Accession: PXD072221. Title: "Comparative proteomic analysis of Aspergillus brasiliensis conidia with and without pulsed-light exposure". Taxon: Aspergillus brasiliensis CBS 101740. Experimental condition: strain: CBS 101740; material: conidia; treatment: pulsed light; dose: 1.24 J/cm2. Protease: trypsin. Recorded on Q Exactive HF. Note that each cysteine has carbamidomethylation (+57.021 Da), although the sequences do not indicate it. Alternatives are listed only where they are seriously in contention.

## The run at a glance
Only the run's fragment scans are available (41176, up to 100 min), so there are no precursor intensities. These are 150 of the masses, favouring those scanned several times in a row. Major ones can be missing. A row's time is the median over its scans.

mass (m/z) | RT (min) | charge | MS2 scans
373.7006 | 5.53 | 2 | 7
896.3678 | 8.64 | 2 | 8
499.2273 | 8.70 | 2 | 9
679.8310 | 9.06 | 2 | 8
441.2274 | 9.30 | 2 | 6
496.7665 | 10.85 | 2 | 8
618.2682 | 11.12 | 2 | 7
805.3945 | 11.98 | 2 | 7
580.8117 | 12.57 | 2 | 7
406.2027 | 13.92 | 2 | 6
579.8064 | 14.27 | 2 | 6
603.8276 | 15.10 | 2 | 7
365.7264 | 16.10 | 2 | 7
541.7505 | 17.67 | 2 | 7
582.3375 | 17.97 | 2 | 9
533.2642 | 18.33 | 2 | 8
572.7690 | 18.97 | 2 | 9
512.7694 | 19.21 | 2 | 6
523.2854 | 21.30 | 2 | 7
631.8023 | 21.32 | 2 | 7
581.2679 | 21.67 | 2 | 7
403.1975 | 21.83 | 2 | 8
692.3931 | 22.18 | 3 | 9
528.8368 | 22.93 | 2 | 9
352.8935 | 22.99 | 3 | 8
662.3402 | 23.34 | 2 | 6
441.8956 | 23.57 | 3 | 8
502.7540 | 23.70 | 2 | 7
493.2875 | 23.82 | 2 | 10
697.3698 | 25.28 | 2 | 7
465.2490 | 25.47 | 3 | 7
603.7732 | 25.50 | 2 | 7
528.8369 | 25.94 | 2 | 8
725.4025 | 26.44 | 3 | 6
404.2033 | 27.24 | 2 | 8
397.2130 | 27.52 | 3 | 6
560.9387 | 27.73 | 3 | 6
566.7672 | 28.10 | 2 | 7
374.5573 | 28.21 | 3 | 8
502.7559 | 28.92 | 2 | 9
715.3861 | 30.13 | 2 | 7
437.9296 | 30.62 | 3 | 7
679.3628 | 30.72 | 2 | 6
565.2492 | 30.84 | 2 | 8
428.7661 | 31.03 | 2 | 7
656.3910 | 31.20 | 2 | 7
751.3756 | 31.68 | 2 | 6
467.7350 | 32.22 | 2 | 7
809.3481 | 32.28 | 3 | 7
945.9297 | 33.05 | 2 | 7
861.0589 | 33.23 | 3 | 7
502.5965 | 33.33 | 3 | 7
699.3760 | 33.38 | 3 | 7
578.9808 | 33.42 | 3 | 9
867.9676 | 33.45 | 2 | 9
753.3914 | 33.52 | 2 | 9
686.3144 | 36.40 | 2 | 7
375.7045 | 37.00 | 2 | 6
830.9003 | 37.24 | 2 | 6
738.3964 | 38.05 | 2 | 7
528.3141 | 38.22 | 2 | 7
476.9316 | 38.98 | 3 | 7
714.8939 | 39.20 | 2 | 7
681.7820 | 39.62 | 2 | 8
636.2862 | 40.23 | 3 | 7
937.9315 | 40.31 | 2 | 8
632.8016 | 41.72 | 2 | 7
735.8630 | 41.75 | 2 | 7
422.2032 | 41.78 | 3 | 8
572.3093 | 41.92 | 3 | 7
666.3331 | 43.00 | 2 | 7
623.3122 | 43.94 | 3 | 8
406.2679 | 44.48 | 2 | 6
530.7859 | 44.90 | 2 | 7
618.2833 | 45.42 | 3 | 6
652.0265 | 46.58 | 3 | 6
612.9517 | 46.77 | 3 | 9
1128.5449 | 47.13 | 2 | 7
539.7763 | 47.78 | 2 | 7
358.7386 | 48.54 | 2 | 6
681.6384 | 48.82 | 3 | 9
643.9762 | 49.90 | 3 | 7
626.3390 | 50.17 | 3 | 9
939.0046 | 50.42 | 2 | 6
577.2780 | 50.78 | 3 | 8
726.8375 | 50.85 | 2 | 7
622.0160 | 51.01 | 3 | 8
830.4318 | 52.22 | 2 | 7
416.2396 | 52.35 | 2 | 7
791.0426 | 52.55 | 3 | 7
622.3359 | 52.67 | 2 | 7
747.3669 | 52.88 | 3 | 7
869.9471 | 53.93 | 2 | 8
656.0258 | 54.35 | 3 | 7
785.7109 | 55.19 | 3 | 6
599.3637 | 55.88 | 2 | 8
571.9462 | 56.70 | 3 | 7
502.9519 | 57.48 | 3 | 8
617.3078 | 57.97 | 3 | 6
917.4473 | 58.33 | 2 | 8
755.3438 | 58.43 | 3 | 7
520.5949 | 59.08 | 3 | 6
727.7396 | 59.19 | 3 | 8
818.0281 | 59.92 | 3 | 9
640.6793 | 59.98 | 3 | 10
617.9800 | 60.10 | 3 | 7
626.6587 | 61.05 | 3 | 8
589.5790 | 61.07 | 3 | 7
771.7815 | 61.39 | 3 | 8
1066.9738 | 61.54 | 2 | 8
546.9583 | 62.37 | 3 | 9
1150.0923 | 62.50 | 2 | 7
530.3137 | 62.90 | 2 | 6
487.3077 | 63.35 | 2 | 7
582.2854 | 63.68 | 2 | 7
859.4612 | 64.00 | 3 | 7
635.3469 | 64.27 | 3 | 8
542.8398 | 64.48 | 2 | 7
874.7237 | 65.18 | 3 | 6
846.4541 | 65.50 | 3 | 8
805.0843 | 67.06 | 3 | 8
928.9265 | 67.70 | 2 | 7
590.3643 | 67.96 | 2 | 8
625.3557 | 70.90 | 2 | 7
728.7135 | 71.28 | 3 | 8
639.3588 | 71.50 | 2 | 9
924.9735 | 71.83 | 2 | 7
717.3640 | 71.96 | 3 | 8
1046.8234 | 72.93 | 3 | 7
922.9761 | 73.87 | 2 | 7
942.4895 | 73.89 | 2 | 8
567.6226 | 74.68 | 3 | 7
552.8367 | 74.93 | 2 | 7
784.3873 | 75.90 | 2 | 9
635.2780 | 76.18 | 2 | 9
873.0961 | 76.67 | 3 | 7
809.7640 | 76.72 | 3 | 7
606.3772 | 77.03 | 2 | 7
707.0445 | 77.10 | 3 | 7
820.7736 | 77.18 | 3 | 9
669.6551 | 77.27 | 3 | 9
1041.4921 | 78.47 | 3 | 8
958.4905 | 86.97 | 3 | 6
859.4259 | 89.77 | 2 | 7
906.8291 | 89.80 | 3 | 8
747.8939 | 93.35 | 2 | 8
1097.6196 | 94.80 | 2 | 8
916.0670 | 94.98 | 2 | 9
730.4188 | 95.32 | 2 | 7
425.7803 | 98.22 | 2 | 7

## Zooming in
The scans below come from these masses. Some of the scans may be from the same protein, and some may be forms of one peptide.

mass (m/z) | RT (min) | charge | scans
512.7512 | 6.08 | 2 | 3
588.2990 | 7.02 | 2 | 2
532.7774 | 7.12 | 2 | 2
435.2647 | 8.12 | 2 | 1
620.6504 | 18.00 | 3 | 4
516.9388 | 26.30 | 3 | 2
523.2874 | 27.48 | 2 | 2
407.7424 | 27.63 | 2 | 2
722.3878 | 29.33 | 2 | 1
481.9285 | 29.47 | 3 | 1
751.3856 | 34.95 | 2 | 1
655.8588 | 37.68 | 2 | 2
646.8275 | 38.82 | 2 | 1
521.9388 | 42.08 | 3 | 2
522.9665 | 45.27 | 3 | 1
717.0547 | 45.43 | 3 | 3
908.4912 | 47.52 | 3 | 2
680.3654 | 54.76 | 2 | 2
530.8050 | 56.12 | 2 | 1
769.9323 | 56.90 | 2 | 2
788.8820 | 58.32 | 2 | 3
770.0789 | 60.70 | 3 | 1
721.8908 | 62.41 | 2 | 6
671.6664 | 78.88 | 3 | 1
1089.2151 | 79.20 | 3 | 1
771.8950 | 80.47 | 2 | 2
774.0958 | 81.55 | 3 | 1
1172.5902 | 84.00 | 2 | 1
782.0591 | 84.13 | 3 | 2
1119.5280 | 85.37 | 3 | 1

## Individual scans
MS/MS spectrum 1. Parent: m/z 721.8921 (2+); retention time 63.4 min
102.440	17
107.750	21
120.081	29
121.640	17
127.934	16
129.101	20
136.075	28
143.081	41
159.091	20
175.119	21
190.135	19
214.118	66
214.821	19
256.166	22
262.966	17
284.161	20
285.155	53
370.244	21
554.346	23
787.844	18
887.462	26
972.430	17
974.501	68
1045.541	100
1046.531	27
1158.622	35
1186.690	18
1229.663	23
Assignments: [(175.119, "y1"), (887.462, "y7"), (974.501, "y8"), (1045.541, "y9"), (1158.622, "y10"), (1229.663, "y11"), (143.081, "b2"), (214.118, "b3"), (285.155, "b4"), (256.166, "internal AAL"), (159.091, "immonium W")]
Best hit: AAAALASGDWQLIR (secure)
From: ER membrane protein complex subunit 1 (ASPBRDRAFT_150537, A0A1L9ULJ4)

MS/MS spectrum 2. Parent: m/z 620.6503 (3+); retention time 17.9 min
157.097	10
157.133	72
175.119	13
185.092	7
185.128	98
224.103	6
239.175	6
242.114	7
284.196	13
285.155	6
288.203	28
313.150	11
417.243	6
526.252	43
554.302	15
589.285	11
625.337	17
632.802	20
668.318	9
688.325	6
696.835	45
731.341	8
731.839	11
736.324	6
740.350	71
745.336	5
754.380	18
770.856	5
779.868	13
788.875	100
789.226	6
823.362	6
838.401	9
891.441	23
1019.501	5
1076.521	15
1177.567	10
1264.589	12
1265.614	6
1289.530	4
Assignments: [(175.119, "y1"), (288.203, "y2"), (417.243, "y3"), (554.302, "y4"), (625.337, "y5"), (754.380, "y6"), (891.441, "y7"), (1019.501, "y8"), (1076.521, "y9"), (1177.567, "y10"), (589.285, "y10++"), (1264.589, "y11"), (632.802, "y11++"), (668.318, "y12++"), (696.835, "y13++"), (740.350, "y14++"), (788.875, "y15++"), (526.252, "y15+++"), (838.401, "y16++"), (185.128, "b2"), (284.196, "b3"), (688.325, "y13-NH3++"), (731.341, "y14-H2O++"), (731.839, "y14-NH3++"), (779.868, "y15-H2O++"), (157.133, "a2"), (157.097, "internal PS-CO"), (185.092, "internal PS"), (224.103, "internal PSG-H2O"), (242.114, "internal PSG"), (313.150, "internal PSGA")]
Best hit: AIVPSGASTGQHEAHELR (secure)
From: Enolase (ASPBRDRAFT_129036, A0A1L9UGE4)

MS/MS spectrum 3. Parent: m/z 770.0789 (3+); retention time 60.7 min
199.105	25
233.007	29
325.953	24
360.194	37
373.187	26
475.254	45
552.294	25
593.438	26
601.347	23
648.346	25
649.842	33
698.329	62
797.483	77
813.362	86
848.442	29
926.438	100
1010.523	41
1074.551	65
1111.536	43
Assignments: [(360.194, "y4"), (698.329, "y8"), (813.362, "y9"), (926.438, "y10"), (797.483, "b7"), (1010.523, "b19++"), (373.187, "internal PFQ")]
Best hit: KPYVLPVPFQNVLN[Deamidated]GGSHAGGR (probable)
From: Enolase (ASPBRDRAFT_129036, A0A1L9UGE4)

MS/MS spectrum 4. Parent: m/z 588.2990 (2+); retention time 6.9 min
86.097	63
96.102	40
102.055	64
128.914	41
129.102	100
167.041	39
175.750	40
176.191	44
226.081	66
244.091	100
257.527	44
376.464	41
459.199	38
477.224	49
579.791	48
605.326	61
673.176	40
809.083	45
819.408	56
Assignments: [(477.224, "y4"), (605.326, "y5"), (819.408, "y7"), (244.091, "b2"), (129.102, "y1-H2O"), (226.081, "b2-H2O"), (102.055, "a1"), (579.791, "precursor-NH3++"), (86.097, "immonium L/I")]
Best hit: ENLDVKDQSK (probable)
From: Enolase (ASPBRDRAFT_129036, A0A1L9UGE4)

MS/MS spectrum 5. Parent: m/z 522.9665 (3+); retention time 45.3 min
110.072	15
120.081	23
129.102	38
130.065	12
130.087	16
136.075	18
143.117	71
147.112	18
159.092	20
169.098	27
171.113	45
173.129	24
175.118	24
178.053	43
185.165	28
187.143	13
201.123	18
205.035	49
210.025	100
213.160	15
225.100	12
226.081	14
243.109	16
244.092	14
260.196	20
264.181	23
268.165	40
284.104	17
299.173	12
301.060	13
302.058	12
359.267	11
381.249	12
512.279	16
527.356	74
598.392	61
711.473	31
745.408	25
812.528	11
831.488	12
Assignments: [(147.112, "y1"), (260.196, "y2"), (359.267, "y3"), (527.356, "y5"), (264.181, "y5++"), (598.392, "y6"), (711.473, "y7"), (812.528, "y8"), (171.113, "b2"), (299.173, "b3"), (512.279, "b5"), (129.102, "y1-H2O"), (130.087, "y1-NH3"), (143.117, "a2"), (268.165, "internal PAV"), (381.249, "internal PAVI")]
Best hit: AVQNVNETIAPAVIK (secure)
From: Enolase (ASPBRDRAFT_129036, A0A1L9UGE4)

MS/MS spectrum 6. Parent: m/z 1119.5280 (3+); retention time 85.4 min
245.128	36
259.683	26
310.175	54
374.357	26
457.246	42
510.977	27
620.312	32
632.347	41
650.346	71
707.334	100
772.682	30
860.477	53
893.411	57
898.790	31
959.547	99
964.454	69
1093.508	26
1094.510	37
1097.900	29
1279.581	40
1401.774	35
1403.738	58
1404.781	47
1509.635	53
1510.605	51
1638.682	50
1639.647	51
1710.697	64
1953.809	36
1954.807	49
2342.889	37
Assignments: [(310.175, "y2"), (457.246, "y3"), (620.312, "y4"), (707.334, "y5"), (893.411, "y6"), (964.454, "y7"), (1093.508, "y8"), (1279.581, "y9"), (1509.635, "y11"), (1638.682, "y12"), (1953.809, "y15"), (650.346, "b6"), (860.477, "b8"), (959.547, "b9"), (1403.738, "b13"), (632.347, "b6-H2O"), (245.128, "internal PF"), (1954.807, "y15 M+1")]
Best hit: SLASKYPIVSIEDPFAEDDWEAWSYFYK (secure)
From: Enolase (ASPBRDRAFT_129036, A0A1L9UGE4)

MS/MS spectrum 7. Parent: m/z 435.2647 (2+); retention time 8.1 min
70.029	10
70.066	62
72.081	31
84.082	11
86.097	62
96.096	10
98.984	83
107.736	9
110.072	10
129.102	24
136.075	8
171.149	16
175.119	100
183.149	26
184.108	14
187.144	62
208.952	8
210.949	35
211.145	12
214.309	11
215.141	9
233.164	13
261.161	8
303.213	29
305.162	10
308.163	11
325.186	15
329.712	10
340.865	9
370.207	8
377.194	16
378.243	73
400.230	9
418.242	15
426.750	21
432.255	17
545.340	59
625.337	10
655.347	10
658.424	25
Assignments: [(175.119, "y1"), (303.213, "y2"), (432.255, "y3"), (545.340, "y4"), (658.424, "y5"), (329.712, "y5++"), (378.243, "y6++"), (325.186, "b3"), (308.163, "b3-NH3"), (184.108, "a2"), (426.750, "precursor-NH3++"), (183.149, "internal PL-CO"), (211.145, "internal PL"), (70.066, "immonium P"), (84.082, "immonium K-NH3"), (86.097, "immonium L/I")]
Best hit: NPLIEKR (secure)
From: 60S ribosomal protein L7A (ASPBRDRAFT_73682, A0A1L9UNP3)

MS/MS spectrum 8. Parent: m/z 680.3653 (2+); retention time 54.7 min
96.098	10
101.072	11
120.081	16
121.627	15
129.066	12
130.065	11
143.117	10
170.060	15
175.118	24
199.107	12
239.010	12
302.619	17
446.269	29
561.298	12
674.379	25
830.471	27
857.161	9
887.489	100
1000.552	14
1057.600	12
Assignments: [(175.118, "y1"), (446.269, "y4"), (561.298, "y5"), (674.379, "y6"), (830.471, "y8"), (887.489, "y9"), (1057.600, "y11"), (129.066, "b2"), (101.072, "a2")]
Best hit: GASSGLGGVIDGTLR (secure)
From: Enoyl reductase (ER) domain-containing protein (ASPBRDRAFT_126966, A0A1L9UHT2)

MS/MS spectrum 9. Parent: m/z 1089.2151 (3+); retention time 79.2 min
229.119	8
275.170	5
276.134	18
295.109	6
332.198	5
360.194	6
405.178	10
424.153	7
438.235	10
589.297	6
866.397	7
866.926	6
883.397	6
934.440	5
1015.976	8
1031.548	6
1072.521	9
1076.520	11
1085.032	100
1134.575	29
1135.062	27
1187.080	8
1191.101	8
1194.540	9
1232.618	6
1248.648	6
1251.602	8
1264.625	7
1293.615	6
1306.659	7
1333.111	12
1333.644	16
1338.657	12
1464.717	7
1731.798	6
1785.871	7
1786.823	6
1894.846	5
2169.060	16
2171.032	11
Assignments: [(275.170, "y2"), (438.235, "y3"), (1248.648, "y11"), (1464.717, "y13"), (1785.871, "y16"), (2169.060, "y20"), (1085.032, "y20++"), (1134.575, "y21++"), (1191.101, "y22++"), (1264.625, "y23++"), (332.198, "b3"), (589.297, "b5"), (883.397, "b7"), (1306.659, "b11"), (360.194, "y6-H2O++"), (1076.520, "y20-NH3++"), (1232.618, "y23-CH4SO++"), (1031.548, "b9-CH4SO"), (229.119, "internal EV"), (276.134, "internal FQ"), (295.109, "internal FM[Oxidation]"), (405.178, "internal FQE"), (424.153, "internal EFM[Oxidation]")]
Best hit: LAFQEFM[Oxidation]IVPNTASSFSEGLRQGAEVYQK via the M+2 peak (probable)
From: Enolase (ASPBRDRAFT_129036, A0A1L9UGE4)

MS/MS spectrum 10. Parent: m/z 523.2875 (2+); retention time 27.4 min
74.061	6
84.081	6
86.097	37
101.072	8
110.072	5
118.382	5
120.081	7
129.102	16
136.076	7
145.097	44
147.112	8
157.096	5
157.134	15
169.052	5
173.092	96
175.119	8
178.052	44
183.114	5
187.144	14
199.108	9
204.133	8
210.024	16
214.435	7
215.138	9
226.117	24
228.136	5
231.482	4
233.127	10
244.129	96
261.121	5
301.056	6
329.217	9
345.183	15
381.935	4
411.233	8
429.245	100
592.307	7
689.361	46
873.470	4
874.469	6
Assignments: [(147.112, "y1"), (204.133, "y2"), (429.245, "y4"), (592.307, "y5"), (689.361, "y6"), (345.183, "y6++"), (873.470, "y8"), (173.092, "b2"), (244.129, "b3"), (129.102, "y1-H2O"), (411.233, "y4-H2O"), (226.117, "b3-H2O"), (74.061, "a1"), (145.097, "a2"), (233.127, "internal PY-CO"), (261.121, "internal PY"), (84.081, "immonium K-NH3"), (86.097, "immonium L/I"), (101.072, "immonium Q"), (136.076, "immonium Y")]
Best hit: TAALPYPQGK (secure)
From: 60S ribosomal protein L7A (ASPBRDRAFT_73682, A0A1L9UNP3)

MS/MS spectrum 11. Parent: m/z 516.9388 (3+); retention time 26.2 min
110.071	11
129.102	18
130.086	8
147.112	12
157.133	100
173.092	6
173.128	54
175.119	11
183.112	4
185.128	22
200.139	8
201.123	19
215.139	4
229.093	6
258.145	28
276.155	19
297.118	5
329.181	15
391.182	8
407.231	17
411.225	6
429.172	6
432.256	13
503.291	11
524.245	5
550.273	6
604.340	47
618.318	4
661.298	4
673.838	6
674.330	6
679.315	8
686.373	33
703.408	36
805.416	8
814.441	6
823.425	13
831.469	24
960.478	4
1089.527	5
Assignments: [(147.112, "y1"), (276.155, "y2"), (391.182, "y3"), (686.373, "y6"), (823.425, "y7"), (618.318, "y11++"), (185.128, "b2"), (960.478, "b9"), (129.102, "y1-H2O"), (130.086, "y1-NH3"), (258.145, "y2-H2O"), (805.416, "y7-H2O"), (673.838, "y12-H2O++"), (674.330, "y12-NH3++"), (157.133, "a2"), (229.093, "internal NN"), (411.225, "internal PVVD"), (429.172, "internal EANN"), (110.071, "immonium H")]
Best hit: AIEANNIHPVVDEK (secure)
From: Enoyl reductase (ER) domain-containing protein (ASPBRDRAFT_126966, A0A1L9UHT2)

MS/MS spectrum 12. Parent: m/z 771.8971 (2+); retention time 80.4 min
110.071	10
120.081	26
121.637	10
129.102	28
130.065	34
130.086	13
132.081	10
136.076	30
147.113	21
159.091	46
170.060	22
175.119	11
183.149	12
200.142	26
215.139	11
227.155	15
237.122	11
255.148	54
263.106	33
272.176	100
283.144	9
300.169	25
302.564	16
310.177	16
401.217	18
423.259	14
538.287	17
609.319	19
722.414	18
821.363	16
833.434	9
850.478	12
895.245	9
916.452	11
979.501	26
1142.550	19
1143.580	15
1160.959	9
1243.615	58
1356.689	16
Assignments: [(147.113, "y1"), (310.177, "y2"), (423.259, "y3"), (538.287, "y4"), (609.319, "y5"), (722.414, "y6"), (850.478, "y7"), (979.501, "y8"), (1243.615, "y10"), (1356.689, "y11"), (300.169, "b2"), (401.217, "b3"), (129.102, "y1-H2O"), (130.086, "y1-NH3"), (833.434, "y7-NH3"), (916.452, "b7-H2O"), (272.176, "a2"), (215.139, "internal LT"), (136.076, "immonium Y"), (159.091, "immonium W")]
Best hit: WLTYEQLADLYK (secure)
From: Enolase (ASPBRDRAFT_129036, A0A1L9UGE4)

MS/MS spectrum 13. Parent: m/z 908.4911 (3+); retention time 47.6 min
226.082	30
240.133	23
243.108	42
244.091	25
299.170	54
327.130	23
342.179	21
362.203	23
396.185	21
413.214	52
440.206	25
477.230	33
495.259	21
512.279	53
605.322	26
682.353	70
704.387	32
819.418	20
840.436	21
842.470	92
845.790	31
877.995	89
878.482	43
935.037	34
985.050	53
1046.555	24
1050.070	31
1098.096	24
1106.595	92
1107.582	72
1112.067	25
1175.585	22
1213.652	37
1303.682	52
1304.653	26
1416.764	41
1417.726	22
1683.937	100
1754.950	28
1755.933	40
Against scan 5, the neutral mass is about 1156.57 Da heavier. Recurring here: scan 5's b3 and b5. Shifted by that mass, divided by the ion's charge: that scan's y1 to 1303.682 (y11 here), y2 to 1416.764 (y12 here), y5 to 1683.937 (y15 here), y5++ to 842.470 (y15++ here), y6 to 1754.950 (y16 here).
Assignments: [(362.203, "y3"), (477.230, "y4"), (605.322, "y5"), (704.387, "y6"), (819.418, "y7"), (1046.555, "y9"), (1175.585, "y10"), (1303.682, "y11"), (1416.764, "y12"), (1683.937, "y15"), (842.470, "y15++"), (1754.950, "y16"), (877.995, "y16++"), (985.050, "y18++"), (1106.595, "y20++"), (299.170, "b3"), (413.214, "b4"), (512.279, "b5"), (396.185, "b4-NH3"), (495.259, "b5-NH3"), (226.082, "internal NE-H2O"), (240.133, "internal APA"), (243.108, "internal QN"), (244.091, "internal NE"), (342.179, "internal VQN")]
Best hit: AVQNVNETIAPAVIKENLDVKDQSK (secure)
From: Enolase (ASPBRDRAFT_129036, A0A1L9UGE4)

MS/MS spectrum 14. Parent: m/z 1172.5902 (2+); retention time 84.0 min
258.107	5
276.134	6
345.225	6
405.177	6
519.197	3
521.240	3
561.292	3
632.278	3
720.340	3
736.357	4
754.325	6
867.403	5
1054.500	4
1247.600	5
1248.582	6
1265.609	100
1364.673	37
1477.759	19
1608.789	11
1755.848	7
Assignments: [(345.225, "y3"), (561.292, "y5"), (1054.500, "y10"), (1265.609, "y12"), (1364.673, "y13"), (1477.759, "y14"), (1608.789, "y15"), (1755.848, "y16"), (736.357, "b6"), (867.403, "b7"), (1247.600, "y12-H2O"), (1248.582, "y12-NH3"), (258.107, "internal QE"), (276.134, "internal FQ"), (521.240, "internal EFMI")]
Best hit: LAFQEFMIVPNTASSFSEGLR (probable)
From: Enolase (ASPBRDRAFT_129036, A0A1L9UGE4)

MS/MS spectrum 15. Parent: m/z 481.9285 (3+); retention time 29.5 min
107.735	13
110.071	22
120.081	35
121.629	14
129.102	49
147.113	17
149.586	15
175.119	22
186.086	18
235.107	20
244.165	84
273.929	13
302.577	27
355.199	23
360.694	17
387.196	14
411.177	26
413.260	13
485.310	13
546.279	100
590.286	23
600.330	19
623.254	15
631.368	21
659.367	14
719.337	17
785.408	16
Assignments: [(147.113, "y1"), (244.165, "y2"), (485.310, "y4"), (600.330, "y5"), (785.408, "y7"), (546.279, "b5"), (659.367, "b6"), (129.102, "y1-H2O"), (355.199, "y3-NH3"), (631.368, "a6"), (186.086, "internal GQ"), (120.081, "immonium F")]
Best hit: ARNFGIGQDIQPK (secure)
From: 60S ribosomal protein L7A (ASPBRDRAFT_73682, A0A1L9UNP3)

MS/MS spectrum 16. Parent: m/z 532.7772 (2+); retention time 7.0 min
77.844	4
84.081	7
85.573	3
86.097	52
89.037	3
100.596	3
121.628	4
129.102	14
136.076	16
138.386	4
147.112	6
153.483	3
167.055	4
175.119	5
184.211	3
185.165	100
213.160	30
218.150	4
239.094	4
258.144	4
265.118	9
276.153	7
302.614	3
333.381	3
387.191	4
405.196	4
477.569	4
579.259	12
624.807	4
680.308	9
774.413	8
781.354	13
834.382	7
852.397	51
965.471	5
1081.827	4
Assignments: [(147.112, "y1"), (276.153, "y2"), (405.196, "y3"), (579.259, "y5"), (680.308, "y6"), (781.354, "y7"), (852.397, "y8"), (965.471, "y9"), (213.160, "b2"), (129.102, "y1-H2O"), (258.144, "y2-H2O"), (834.382, "y8-H2O"), (185.165, "a2"), (84.081, "immonium K-NH3"), (86.097, "immonium L/I")]
Best hit: VIATTSSEEK (secure)
From: Enoyl reductase (ER) domain-containing protein (ASPBRDRAFT_126966, A0A1L9UHT2)

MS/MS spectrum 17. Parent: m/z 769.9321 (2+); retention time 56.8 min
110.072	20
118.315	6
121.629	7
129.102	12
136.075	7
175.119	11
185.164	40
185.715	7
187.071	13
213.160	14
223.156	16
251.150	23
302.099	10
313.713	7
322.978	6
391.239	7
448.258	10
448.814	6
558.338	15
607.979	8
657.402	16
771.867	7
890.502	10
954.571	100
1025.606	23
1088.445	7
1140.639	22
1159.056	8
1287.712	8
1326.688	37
Assignments: [(175.119, "y1"), (558.338, "y5"), (657.402, "y6"), (954.571, "y9"), (1025.606, "y10"), (1140.639, "y11"), (1326.688, "y13"), (213.160, "b2"), (185.164, "a2"), (187.071, "internal GE"), (302.099, "internal GED")]
Best hit: LVGEDAPSIVAVNVR (secure)
From: CENP-V/GFA domain-containing protein (ASPBRDRAFT_43650, A0A1L9UKS7)

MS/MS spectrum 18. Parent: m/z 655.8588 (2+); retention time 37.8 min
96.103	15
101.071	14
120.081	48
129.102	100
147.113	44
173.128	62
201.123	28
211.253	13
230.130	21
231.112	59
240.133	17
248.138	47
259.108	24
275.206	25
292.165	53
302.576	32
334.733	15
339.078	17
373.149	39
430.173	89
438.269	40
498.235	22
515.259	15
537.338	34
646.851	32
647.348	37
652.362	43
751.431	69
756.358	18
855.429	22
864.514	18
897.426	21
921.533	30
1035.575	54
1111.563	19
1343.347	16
Assignments: [(147.113, "y1"), (275.206, "y2"), (438.269, "y3"), (537.338, "y4"), (652.362, "y5"), (751.431, "y6"), (864.514, "y7"), (921.533, "y8"), (1035.575, "y9"), (129.102, "y1-H2O"), (259.108, "b2-NH3"), (373.149, "b3-NH3"), (430.173, "b4-NH3"), (756.358, "b7-H2O"), (855.429, "b8-H2O"), (101.071, "a1"), (248.138, "a2"), (646.851, "precursor-H2O++"), (647.348, "precursor-NH3++"), (292.165, "internal YK"), (120.081, "immonium F")]
Best hit: QFNGLVDVYKK (secure)
From: ADP/ATP translocase (ASPBRDRAFT_44794, A0A1L9UFY7)

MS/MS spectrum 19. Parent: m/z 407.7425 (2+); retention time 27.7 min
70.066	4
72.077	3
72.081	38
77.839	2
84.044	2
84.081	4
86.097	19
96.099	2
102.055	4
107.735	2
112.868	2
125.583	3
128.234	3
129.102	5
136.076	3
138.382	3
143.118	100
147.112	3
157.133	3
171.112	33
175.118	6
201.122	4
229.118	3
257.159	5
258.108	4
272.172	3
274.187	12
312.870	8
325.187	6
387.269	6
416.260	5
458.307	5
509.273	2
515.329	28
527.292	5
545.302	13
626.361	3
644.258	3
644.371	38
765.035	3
Assignments: [(274.187, "y2"), (387.269, "y3"), (458.307, "y4"), (515.329, "y5"), (644.371, "y6"), (171.112, "b2"), (257.159, "y2-NH3"), (626.361, "y6-H2O"), (143.118, "a2"), (201.122, "internal VE-CO"), (229.118, "internal VE"), (258.108, "internal EGA"), (72.081, "immonium V"), (84.044, "immonium E-H2O"), (86.097, "immonium L/I"), (102.055, "immonium E")]
Best hit: AVEGAIRV (probable)
From: 60S ribosomal protein L7A (ASPBRDRAFT_73682, A0A1L9UNP3)

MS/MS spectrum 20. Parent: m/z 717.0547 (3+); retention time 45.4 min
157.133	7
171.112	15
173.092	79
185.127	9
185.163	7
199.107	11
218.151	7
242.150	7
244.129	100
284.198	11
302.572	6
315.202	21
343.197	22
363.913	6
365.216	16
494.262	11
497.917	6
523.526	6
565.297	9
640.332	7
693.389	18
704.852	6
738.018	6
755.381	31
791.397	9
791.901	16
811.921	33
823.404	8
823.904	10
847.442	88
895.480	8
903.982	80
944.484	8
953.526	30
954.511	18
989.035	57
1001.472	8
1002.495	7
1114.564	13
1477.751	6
Assignments: [(218.151, "y2"), (365.216, "y3"), (494.262, "y4"), (565.297, "y5"), (693.389, "y6"), (640.332, "y11++"), (704.852, "y12++"), (755.381, "y13++"), (811.921, "y14++"), (847.442, "y15++"), (903.982, "y16++"), (953.526, "y17++"), (989.035, "y18++"), (173.092, "b2"), (244.129, "b3"), (343.197, "b4"), (791.397, "y7-NH3"), (895.480, "y16-NH3++"), (315.202, "a4"), (157.133, "internal LA-CO"), (171.112, "internal AV"), (185.127, "internal LA"), (242.150, "internal AAV"), (284.198, "internal AVL")]
Best hit: TAAVLALTEVRSEDKAEFAK (secure)
From: 60S ribosomal protein L7A (ASPBRDRAFT_73682, A0A1L9UNP3)

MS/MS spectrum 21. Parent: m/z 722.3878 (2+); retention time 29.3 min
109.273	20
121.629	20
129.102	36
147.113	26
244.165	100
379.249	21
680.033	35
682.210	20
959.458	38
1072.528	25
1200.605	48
Assignments: [(147.113, "y1"), (244.165, "y2"), (959.458, "b9"), (1200.605, "b11"), (129.102, "y1-H2O")]
Best hit: ARNFGIGQDIQPK (probable)
From: 60S ribosomal protein L7A (ASPBRDRAFT_73682, A0A1L9UNP3)

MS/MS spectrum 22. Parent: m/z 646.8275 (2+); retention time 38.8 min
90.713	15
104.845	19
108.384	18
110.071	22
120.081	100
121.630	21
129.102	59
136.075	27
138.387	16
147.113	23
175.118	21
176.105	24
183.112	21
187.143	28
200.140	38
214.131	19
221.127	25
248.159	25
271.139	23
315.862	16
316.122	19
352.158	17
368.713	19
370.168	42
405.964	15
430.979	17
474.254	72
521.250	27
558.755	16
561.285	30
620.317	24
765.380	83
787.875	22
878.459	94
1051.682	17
Assignments: [(147.113, "y1"), (248.159, "y2"), (474.254, "y4"), (561.285, "y5"), (765.380, "y7"), (878.459, "y8"), (316.122, "b4"), (129.102, "y1-H2O"), (271.139, "internal NGV"), (120.081, "immonium F")]
Best hit: GSNGVIGFSPETK (secure)
From: RCC1-like domain-containing protein (ASPBRDRAFT_38459, A0A1L9UWJ0)

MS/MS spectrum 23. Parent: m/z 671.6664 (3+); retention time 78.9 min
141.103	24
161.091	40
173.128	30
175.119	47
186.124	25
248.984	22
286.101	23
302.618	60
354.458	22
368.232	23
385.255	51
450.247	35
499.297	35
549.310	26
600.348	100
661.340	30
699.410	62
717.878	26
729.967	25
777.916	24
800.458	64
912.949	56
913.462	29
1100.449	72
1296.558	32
Assignments: [(175.119, "y1"), (385.255, "y3"), (499.297, "y4"), (600.348, "y5"), (699.410, "y6"), (800.458, "y7"), (661.340, "y12++"), (717.878, "y13++"), (912.949, "y16++"), (1100.449, "b10"), (368.232, "y3-NH3"), (286.101, "b3-H2O"), (1296.558, "b12-H2O"), (161.091, "a2")]
Best hit: TSDFQIVGDDLTVTNPLR, carrying a sodium ion in place of a proton (+21.982 Da) at an undetermined site (probable)
From: Enolase (ASPBRDRAFT_129036, A0A1L9UGE4)

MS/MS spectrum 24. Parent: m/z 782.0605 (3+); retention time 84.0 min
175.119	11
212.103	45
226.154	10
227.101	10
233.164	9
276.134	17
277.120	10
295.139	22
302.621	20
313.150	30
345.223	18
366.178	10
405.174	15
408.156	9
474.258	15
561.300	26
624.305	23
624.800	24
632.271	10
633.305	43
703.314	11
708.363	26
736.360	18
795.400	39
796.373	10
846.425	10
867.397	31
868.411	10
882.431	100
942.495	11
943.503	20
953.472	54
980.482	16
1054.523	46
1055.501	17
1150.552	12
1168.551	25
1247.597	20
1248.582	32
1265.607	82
Same neutral mass as scan 14, at another charge and at about the same time. The peaks in common include that scan's b6, b7, y3, y5, y10 and y12.
Assignments: [(175.119, "y1"), (345.223, "y3"), (474.258, "y4"), (561.300, "y5"), (708.363, "y6"), (795.400, "y7"), (882.431, "y8"), (953.472, "y9"), (1054.523, "y10"), (1168.551, "y11"), (1265.607, "y12"), (633.305, "y12++"), (736.360, "b6"), (867.397, "b7"), (980.482, "b8"), (1150.552, "y11-H2O"), (1247.597, "y12-H2O"), (1248.582, "y12-NH3"), (624.305, "y12-H2O++"), (624.800, "y12-NH3++"), (212.103, "internal PN"), (276.134, "internal FQ"), (277.120, "internal EF"), (295.139, "internal PNT-H2O"), (313.150, "internal PNT"), (405.174, "internal FQE"), (408.156, "internal EFM")]
Best hit: LAFQEFMIVPNTASSFSEGLR (secure)
From: Enolase (ASPBRDRAFT_129036, A0A1L9UGE4)

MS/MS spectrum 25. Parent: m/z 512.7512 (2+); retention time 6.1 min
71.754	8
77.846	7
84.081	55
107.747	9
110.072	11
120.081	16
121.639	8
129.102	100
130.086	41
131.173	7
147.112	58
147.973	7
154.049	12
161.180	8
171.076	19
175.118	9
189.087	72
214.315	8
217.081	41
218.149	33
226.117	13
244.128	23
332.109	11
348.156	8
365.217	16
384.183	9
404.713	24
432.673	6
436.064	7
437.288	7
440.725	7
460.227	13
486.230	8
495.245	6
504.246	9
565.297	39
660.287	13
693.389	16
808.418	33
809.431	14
Against scan 20, the neutral mass is about 1124.65 Da lighter. The peaks in common include scan 20's y2, y3, y5 and y6.
Assignments: [(147.112, "y1"), (218.149, "y2"), (365.217, "y3"), (565.297, "y5"), (693.389, "y6"), (808.418, "y7"), (404.713, "y7++"), (217.081, "b2"), (332.109, "b3"), (660.287, "b6"), (129.102, "y1-H2O"), (130.086, "y1-NH3"), (460.227, "y8-H2O++"), (189.087, "a2"), (244.128, "internal DK"), (348.156, "internal AEF"), (84.081, "immonium K-NH3"), (120.081, "immonium F")]
Best hit: SEDKAEFAK (secure)
From: 60S ribosomal protein L7A (ASPBRDRAFT_73682, A0A1L9UNP3)

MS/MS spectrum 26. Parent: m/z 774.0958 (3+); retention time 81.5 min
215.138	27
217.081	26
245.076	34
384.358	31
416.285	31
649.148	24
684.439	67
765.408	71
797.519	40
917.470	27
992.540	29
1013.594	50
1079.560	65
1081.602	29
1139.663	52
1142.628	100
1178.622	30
Assignments: [(416.285, "y4"), (765.408, "y7"), (992.540, "y9"), (1079.560, "y10"), (1178.622, "y11"), (684.439, "b6"), (797.519, "b7"), (1013.594, "b9"), (1142.628, "b10"), (215.138, "internal LT"), (217.081, "internal TD"), (245.076, "internal DE")]
Best hit: RILTSILTDEVSNLDSFGIVK (probable)
From: ER membrane protein complex subunit 1 (ASPBRDRAFT_150537, A0A1L9ULJ4)

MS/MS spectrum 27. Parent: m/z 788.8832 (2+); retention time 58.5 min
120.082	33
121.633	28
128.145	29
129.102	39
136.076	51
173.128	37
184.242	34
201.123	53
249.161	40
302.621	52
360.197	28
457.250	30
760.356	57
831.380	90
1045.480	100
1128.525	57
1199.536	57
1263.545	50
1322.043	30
Assignments: [(457.250, "y3"), (760.356, "y6"), (831.380, "y7"), (1045.480, "y9"), (1263.545, "y11"), (201.123, "b2"), (129.102, "y1-H2O"), (1128.525, "y10-CH4SO"), (173.128, "a2"), (120.082, "immonium F"), (136.076, "immonium Y")]
Best hit: ISIAM[Oxidation]DVASSEFYK (probable)
From: Enolase (ASPBRDRAFT_129036, A0A1L9UGE4)

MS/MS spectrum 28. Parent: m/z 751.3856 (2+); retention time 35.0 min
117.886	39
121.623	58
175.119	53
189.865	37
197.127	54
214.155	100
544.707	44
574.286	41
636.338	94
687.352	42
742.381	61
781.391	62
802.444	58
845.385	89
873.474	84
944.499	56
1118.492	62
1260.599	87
Assignments: [(175.119, "y1"), (802.444, "y8"), (873.474, "y9"), (944.499, "y10"), (1260.599, "y13"), (687.352, "y14++"), (214.155, "a2"), (742.381, "precursor-H2O++")]
Best hit: QIDNSAAEGSGALIR (probable)
From: Uncharacterized protein (ASPBRDRAFT_42216, A0A1L9ULG0)

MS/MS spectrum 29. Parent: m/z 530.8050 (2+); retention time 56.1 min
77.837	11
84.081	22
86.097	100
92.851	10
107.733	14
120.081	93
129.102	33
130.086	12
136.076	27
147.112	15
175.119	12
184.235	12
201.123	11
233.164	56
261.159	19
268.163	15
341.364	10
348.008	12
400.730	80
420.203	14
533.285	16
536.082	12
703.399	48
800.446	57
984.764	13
Assignments: [(147.112, "y1"), (420.203, "y4"), (533.285, "y5"), (703.399, "y7"), (800.446, "y8"), (400.730, "y8++"), (261.159, "b2"), (129.102, "y1-H2O"), (130.086, "y1-NH3"), (233.164, "a2"), (201.123, "internal LS"), (268.163, "internal LPG"), (84.081, "immonium K-NH3"), (86.097, "immonium L/I"), (120.081, "immonium F")]
Best hit: FLPGLLSGEK (probable)
From: Uncharacterized protein (ASPBRDRAFT_42216, A0A1L9ULG0)

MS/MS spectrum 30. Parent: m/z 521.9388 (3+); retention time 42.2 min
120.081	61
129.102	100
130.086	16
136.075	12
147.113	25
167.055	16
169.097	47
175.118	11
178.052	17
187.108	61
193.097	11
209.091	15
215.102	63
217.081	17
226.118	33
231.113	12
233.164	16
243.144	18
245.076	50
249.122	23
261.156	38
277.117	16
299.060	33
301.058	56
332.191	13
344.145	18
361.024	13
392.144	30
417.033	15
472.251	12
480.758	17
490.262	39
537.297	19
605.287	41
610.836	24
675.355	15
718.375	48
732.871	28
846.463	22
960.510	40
Assignments: [(147.113, "y1"), (261.156, "y2"), (332.191, "y3"), (490.262, "y5"), (605.287, "y6"), (718.375, "y7"), (846.463, "y8"), (960.510, "y9"), (480.758, "y9++"), (537.297, "y10++"), (610.836, "y11++"), (675.355, "y12++"), (732.871, "y13++"), (215.102, "b2"), (344.145, "b3"), (129.102, "y1-H2O"), (130.086, "y1-NH3"), (243.144, "y2-H2O"), (472.251, "y5-H2O"), (187.108, "a2"), (217.081, "internal DE-CO"), (245.076, "internal DE"), (249.122, "internal EF-CO"), (277.117, "internal EF"), (392.144, "internal DEF"), (120.081, "immonium F")]
Best hit: VDEFLNKLDGTANK (secure)
From: Enolase (ASPBRDRAFT_129036, A0A1L9UGE4)

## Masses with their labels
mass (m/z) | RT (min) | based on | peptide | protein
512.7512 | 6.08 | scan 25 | SEDKAEFAK | 60S ribosomal protein L7A (A0A1L9UNP3)
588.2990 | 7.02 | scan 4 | ENLDVKDQSK | Enolase (A0A1L9UGE4)
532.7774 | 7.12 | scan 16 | VIATTSSEEK | Enoyl reductase (ER) domain-containing protein (A0A1L9UHT2)
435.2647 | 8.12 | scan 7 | NPLIEKR | 60S ribosomal protein L7A (A0A1L9UNP3)
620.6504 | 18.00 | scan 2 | AIVPSGASTGQHEAHELR | Enolase (A0A1L9UGE4)
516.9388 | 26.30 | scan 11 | AIEANNIHPVVDEK | Enoyl reductase (ER) domain-containing protein (A0A1L9UHT2)
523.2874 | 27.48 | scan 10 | TAALPYPQGK | 60S ribosomal protein L7A (A0A1L9UNP3)
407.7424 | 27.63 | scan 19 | AVEGAIRV | 60S ribosomal protein L7A (A0A1L9UNP3)
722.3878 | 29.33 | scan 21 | ARNFGIGQDIQPK | 60S ribosomal protein L7A (A0A1L9UNP3)
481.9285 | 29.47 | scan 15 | ARNFGIGQDIQPK | 60S ribosomal protein L7A (A0A1L9UNP3)
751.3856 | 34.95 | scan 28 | QIDNSAAEGSGALIR | Uncharacterized protein (A0A1L9ULG0)
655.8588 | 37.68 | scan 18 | QFNGLVDVYKK | ADP/ATP translocase (A0A1L9UFY7)
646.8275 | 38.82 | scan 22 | GSNGVIGFSPETK | RCC1-like domain-containing protein (A0A1L9UWJ0)
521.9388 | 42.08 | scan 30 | VDEFLNKLDGTANK | Enolase (A0A1L9UGE4)
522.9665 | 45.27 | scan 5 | AVQNVNETIAPAVIK | Enolase (A0A1L9UGE4)
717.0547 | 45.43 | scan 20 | TAAVLALTEVRSEDKAEFAK | 60S ribosomal protein L7A (A0A1L9UNP3)
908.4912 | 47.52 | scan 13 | AVQNVNETIAPAVIKENLDVKDQSK | Enolase (A0A1L9UGE4)
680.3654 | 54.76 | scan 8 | GASSGLGGVIDGTLR | Enoyl reductase (ER) domain-containing protein (A0A1L9UHT2)
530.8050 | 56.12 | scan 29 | FLPGLLSGEK | Uncharacterized protein (A0A1L9ULG0)
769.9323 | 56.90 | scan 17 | LVGEDAPSIVAVNVR | CENP-V/GFA domain-containing protein (A0A1L9UKS7)
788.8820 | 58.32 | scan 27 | ISIAM[Oxidation]DVASSEFYK | Enolase (A0A1L9UGE4)
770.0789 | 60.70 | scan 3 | KPYVLPVPFQNVLN[Deamidated]GGSHAGGR | Enolase (A0A1L9UGE4)
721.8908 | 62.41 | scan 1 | AAAALASGDWQLIR | ER membrane protein complex subunit 1 (A0A1L9ULJ4)
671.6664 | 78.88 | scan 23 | TSDFQIVGDDLTVTNPLR plus a sodium ion in place of a proton (+21.982 Da), site not determined | Enolase (A0A1L9UGE4)
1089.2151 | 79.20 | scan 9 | LAFQEFM[Oxidation]IVPNTASSFSEGLRQGAEVYQK via the M+2 peak | Enolase (A0A1L9UGE4)
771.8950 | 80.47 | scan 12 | WLTYEQLADLYK | Enolase (A0A1L9UGE4)
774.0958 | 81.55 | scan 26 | RILTSILTDEVSNLDSFGIVK | ER membrane protein complex subunit 1 (A0A1L9ULJ4)
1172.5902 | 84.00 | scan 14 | LAFQEFMIVPNTASSFSEGLR | Enolase (A0A1L9UGE4)
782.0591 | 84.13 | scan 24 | LAFQEFMIVPNTASSFSEGLR | Enolase (A0A1L9UGE4)
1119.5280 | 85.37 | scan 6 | SLASKYPIVSIEDPFAEDDWEAWSYFYK | Enolase (A0A1L9UGE4)

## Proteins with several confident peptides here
- Scans 1 and 26: 2 peptides of ER membrane protein complex subunit 1 (ASPBRDRAFT_150537, A0A1L9ULJ4). These scans cover residues 406-419 and 488-508 of its 947 residues.
- Scans 2, 3, 4, 5, 6, 9, 12, 13, 14, 23, 24, 27 and 30: 12 peptides of Enolase (ASPBRDRAFT_129036, A0A1L9UGE4). These scans cover residues 33-50, 65-103, 142-192, 241-254 and 274-331 of its 438 residues.
- Scans 7, 10, 15, 19, 20, 21 and 25: 6 peptides of 60S ribosomal protein L7A (ASPBRDRAFT_73682, A0A1L9UNP3). These scans cover residues 189-198, 207-226, 377-396 and 435-442 of its 442 residues.
- Scans 8, 11 and 16: 3 peptides of Enoyl reductase (ER) domain-containing protein (ASPBRDRAFT_126966, A0A1L9UHT2). These scans cover residues 108-122, 193-202 and 306-319 of its 347 residues.
- Scans 28 and 29: 2 peptides of Uncharacterized protein (ASPBRDRAFT_42216, A0A1L9ULG0). These scans cover residues 152-161 and 347-361 of its 431 residues.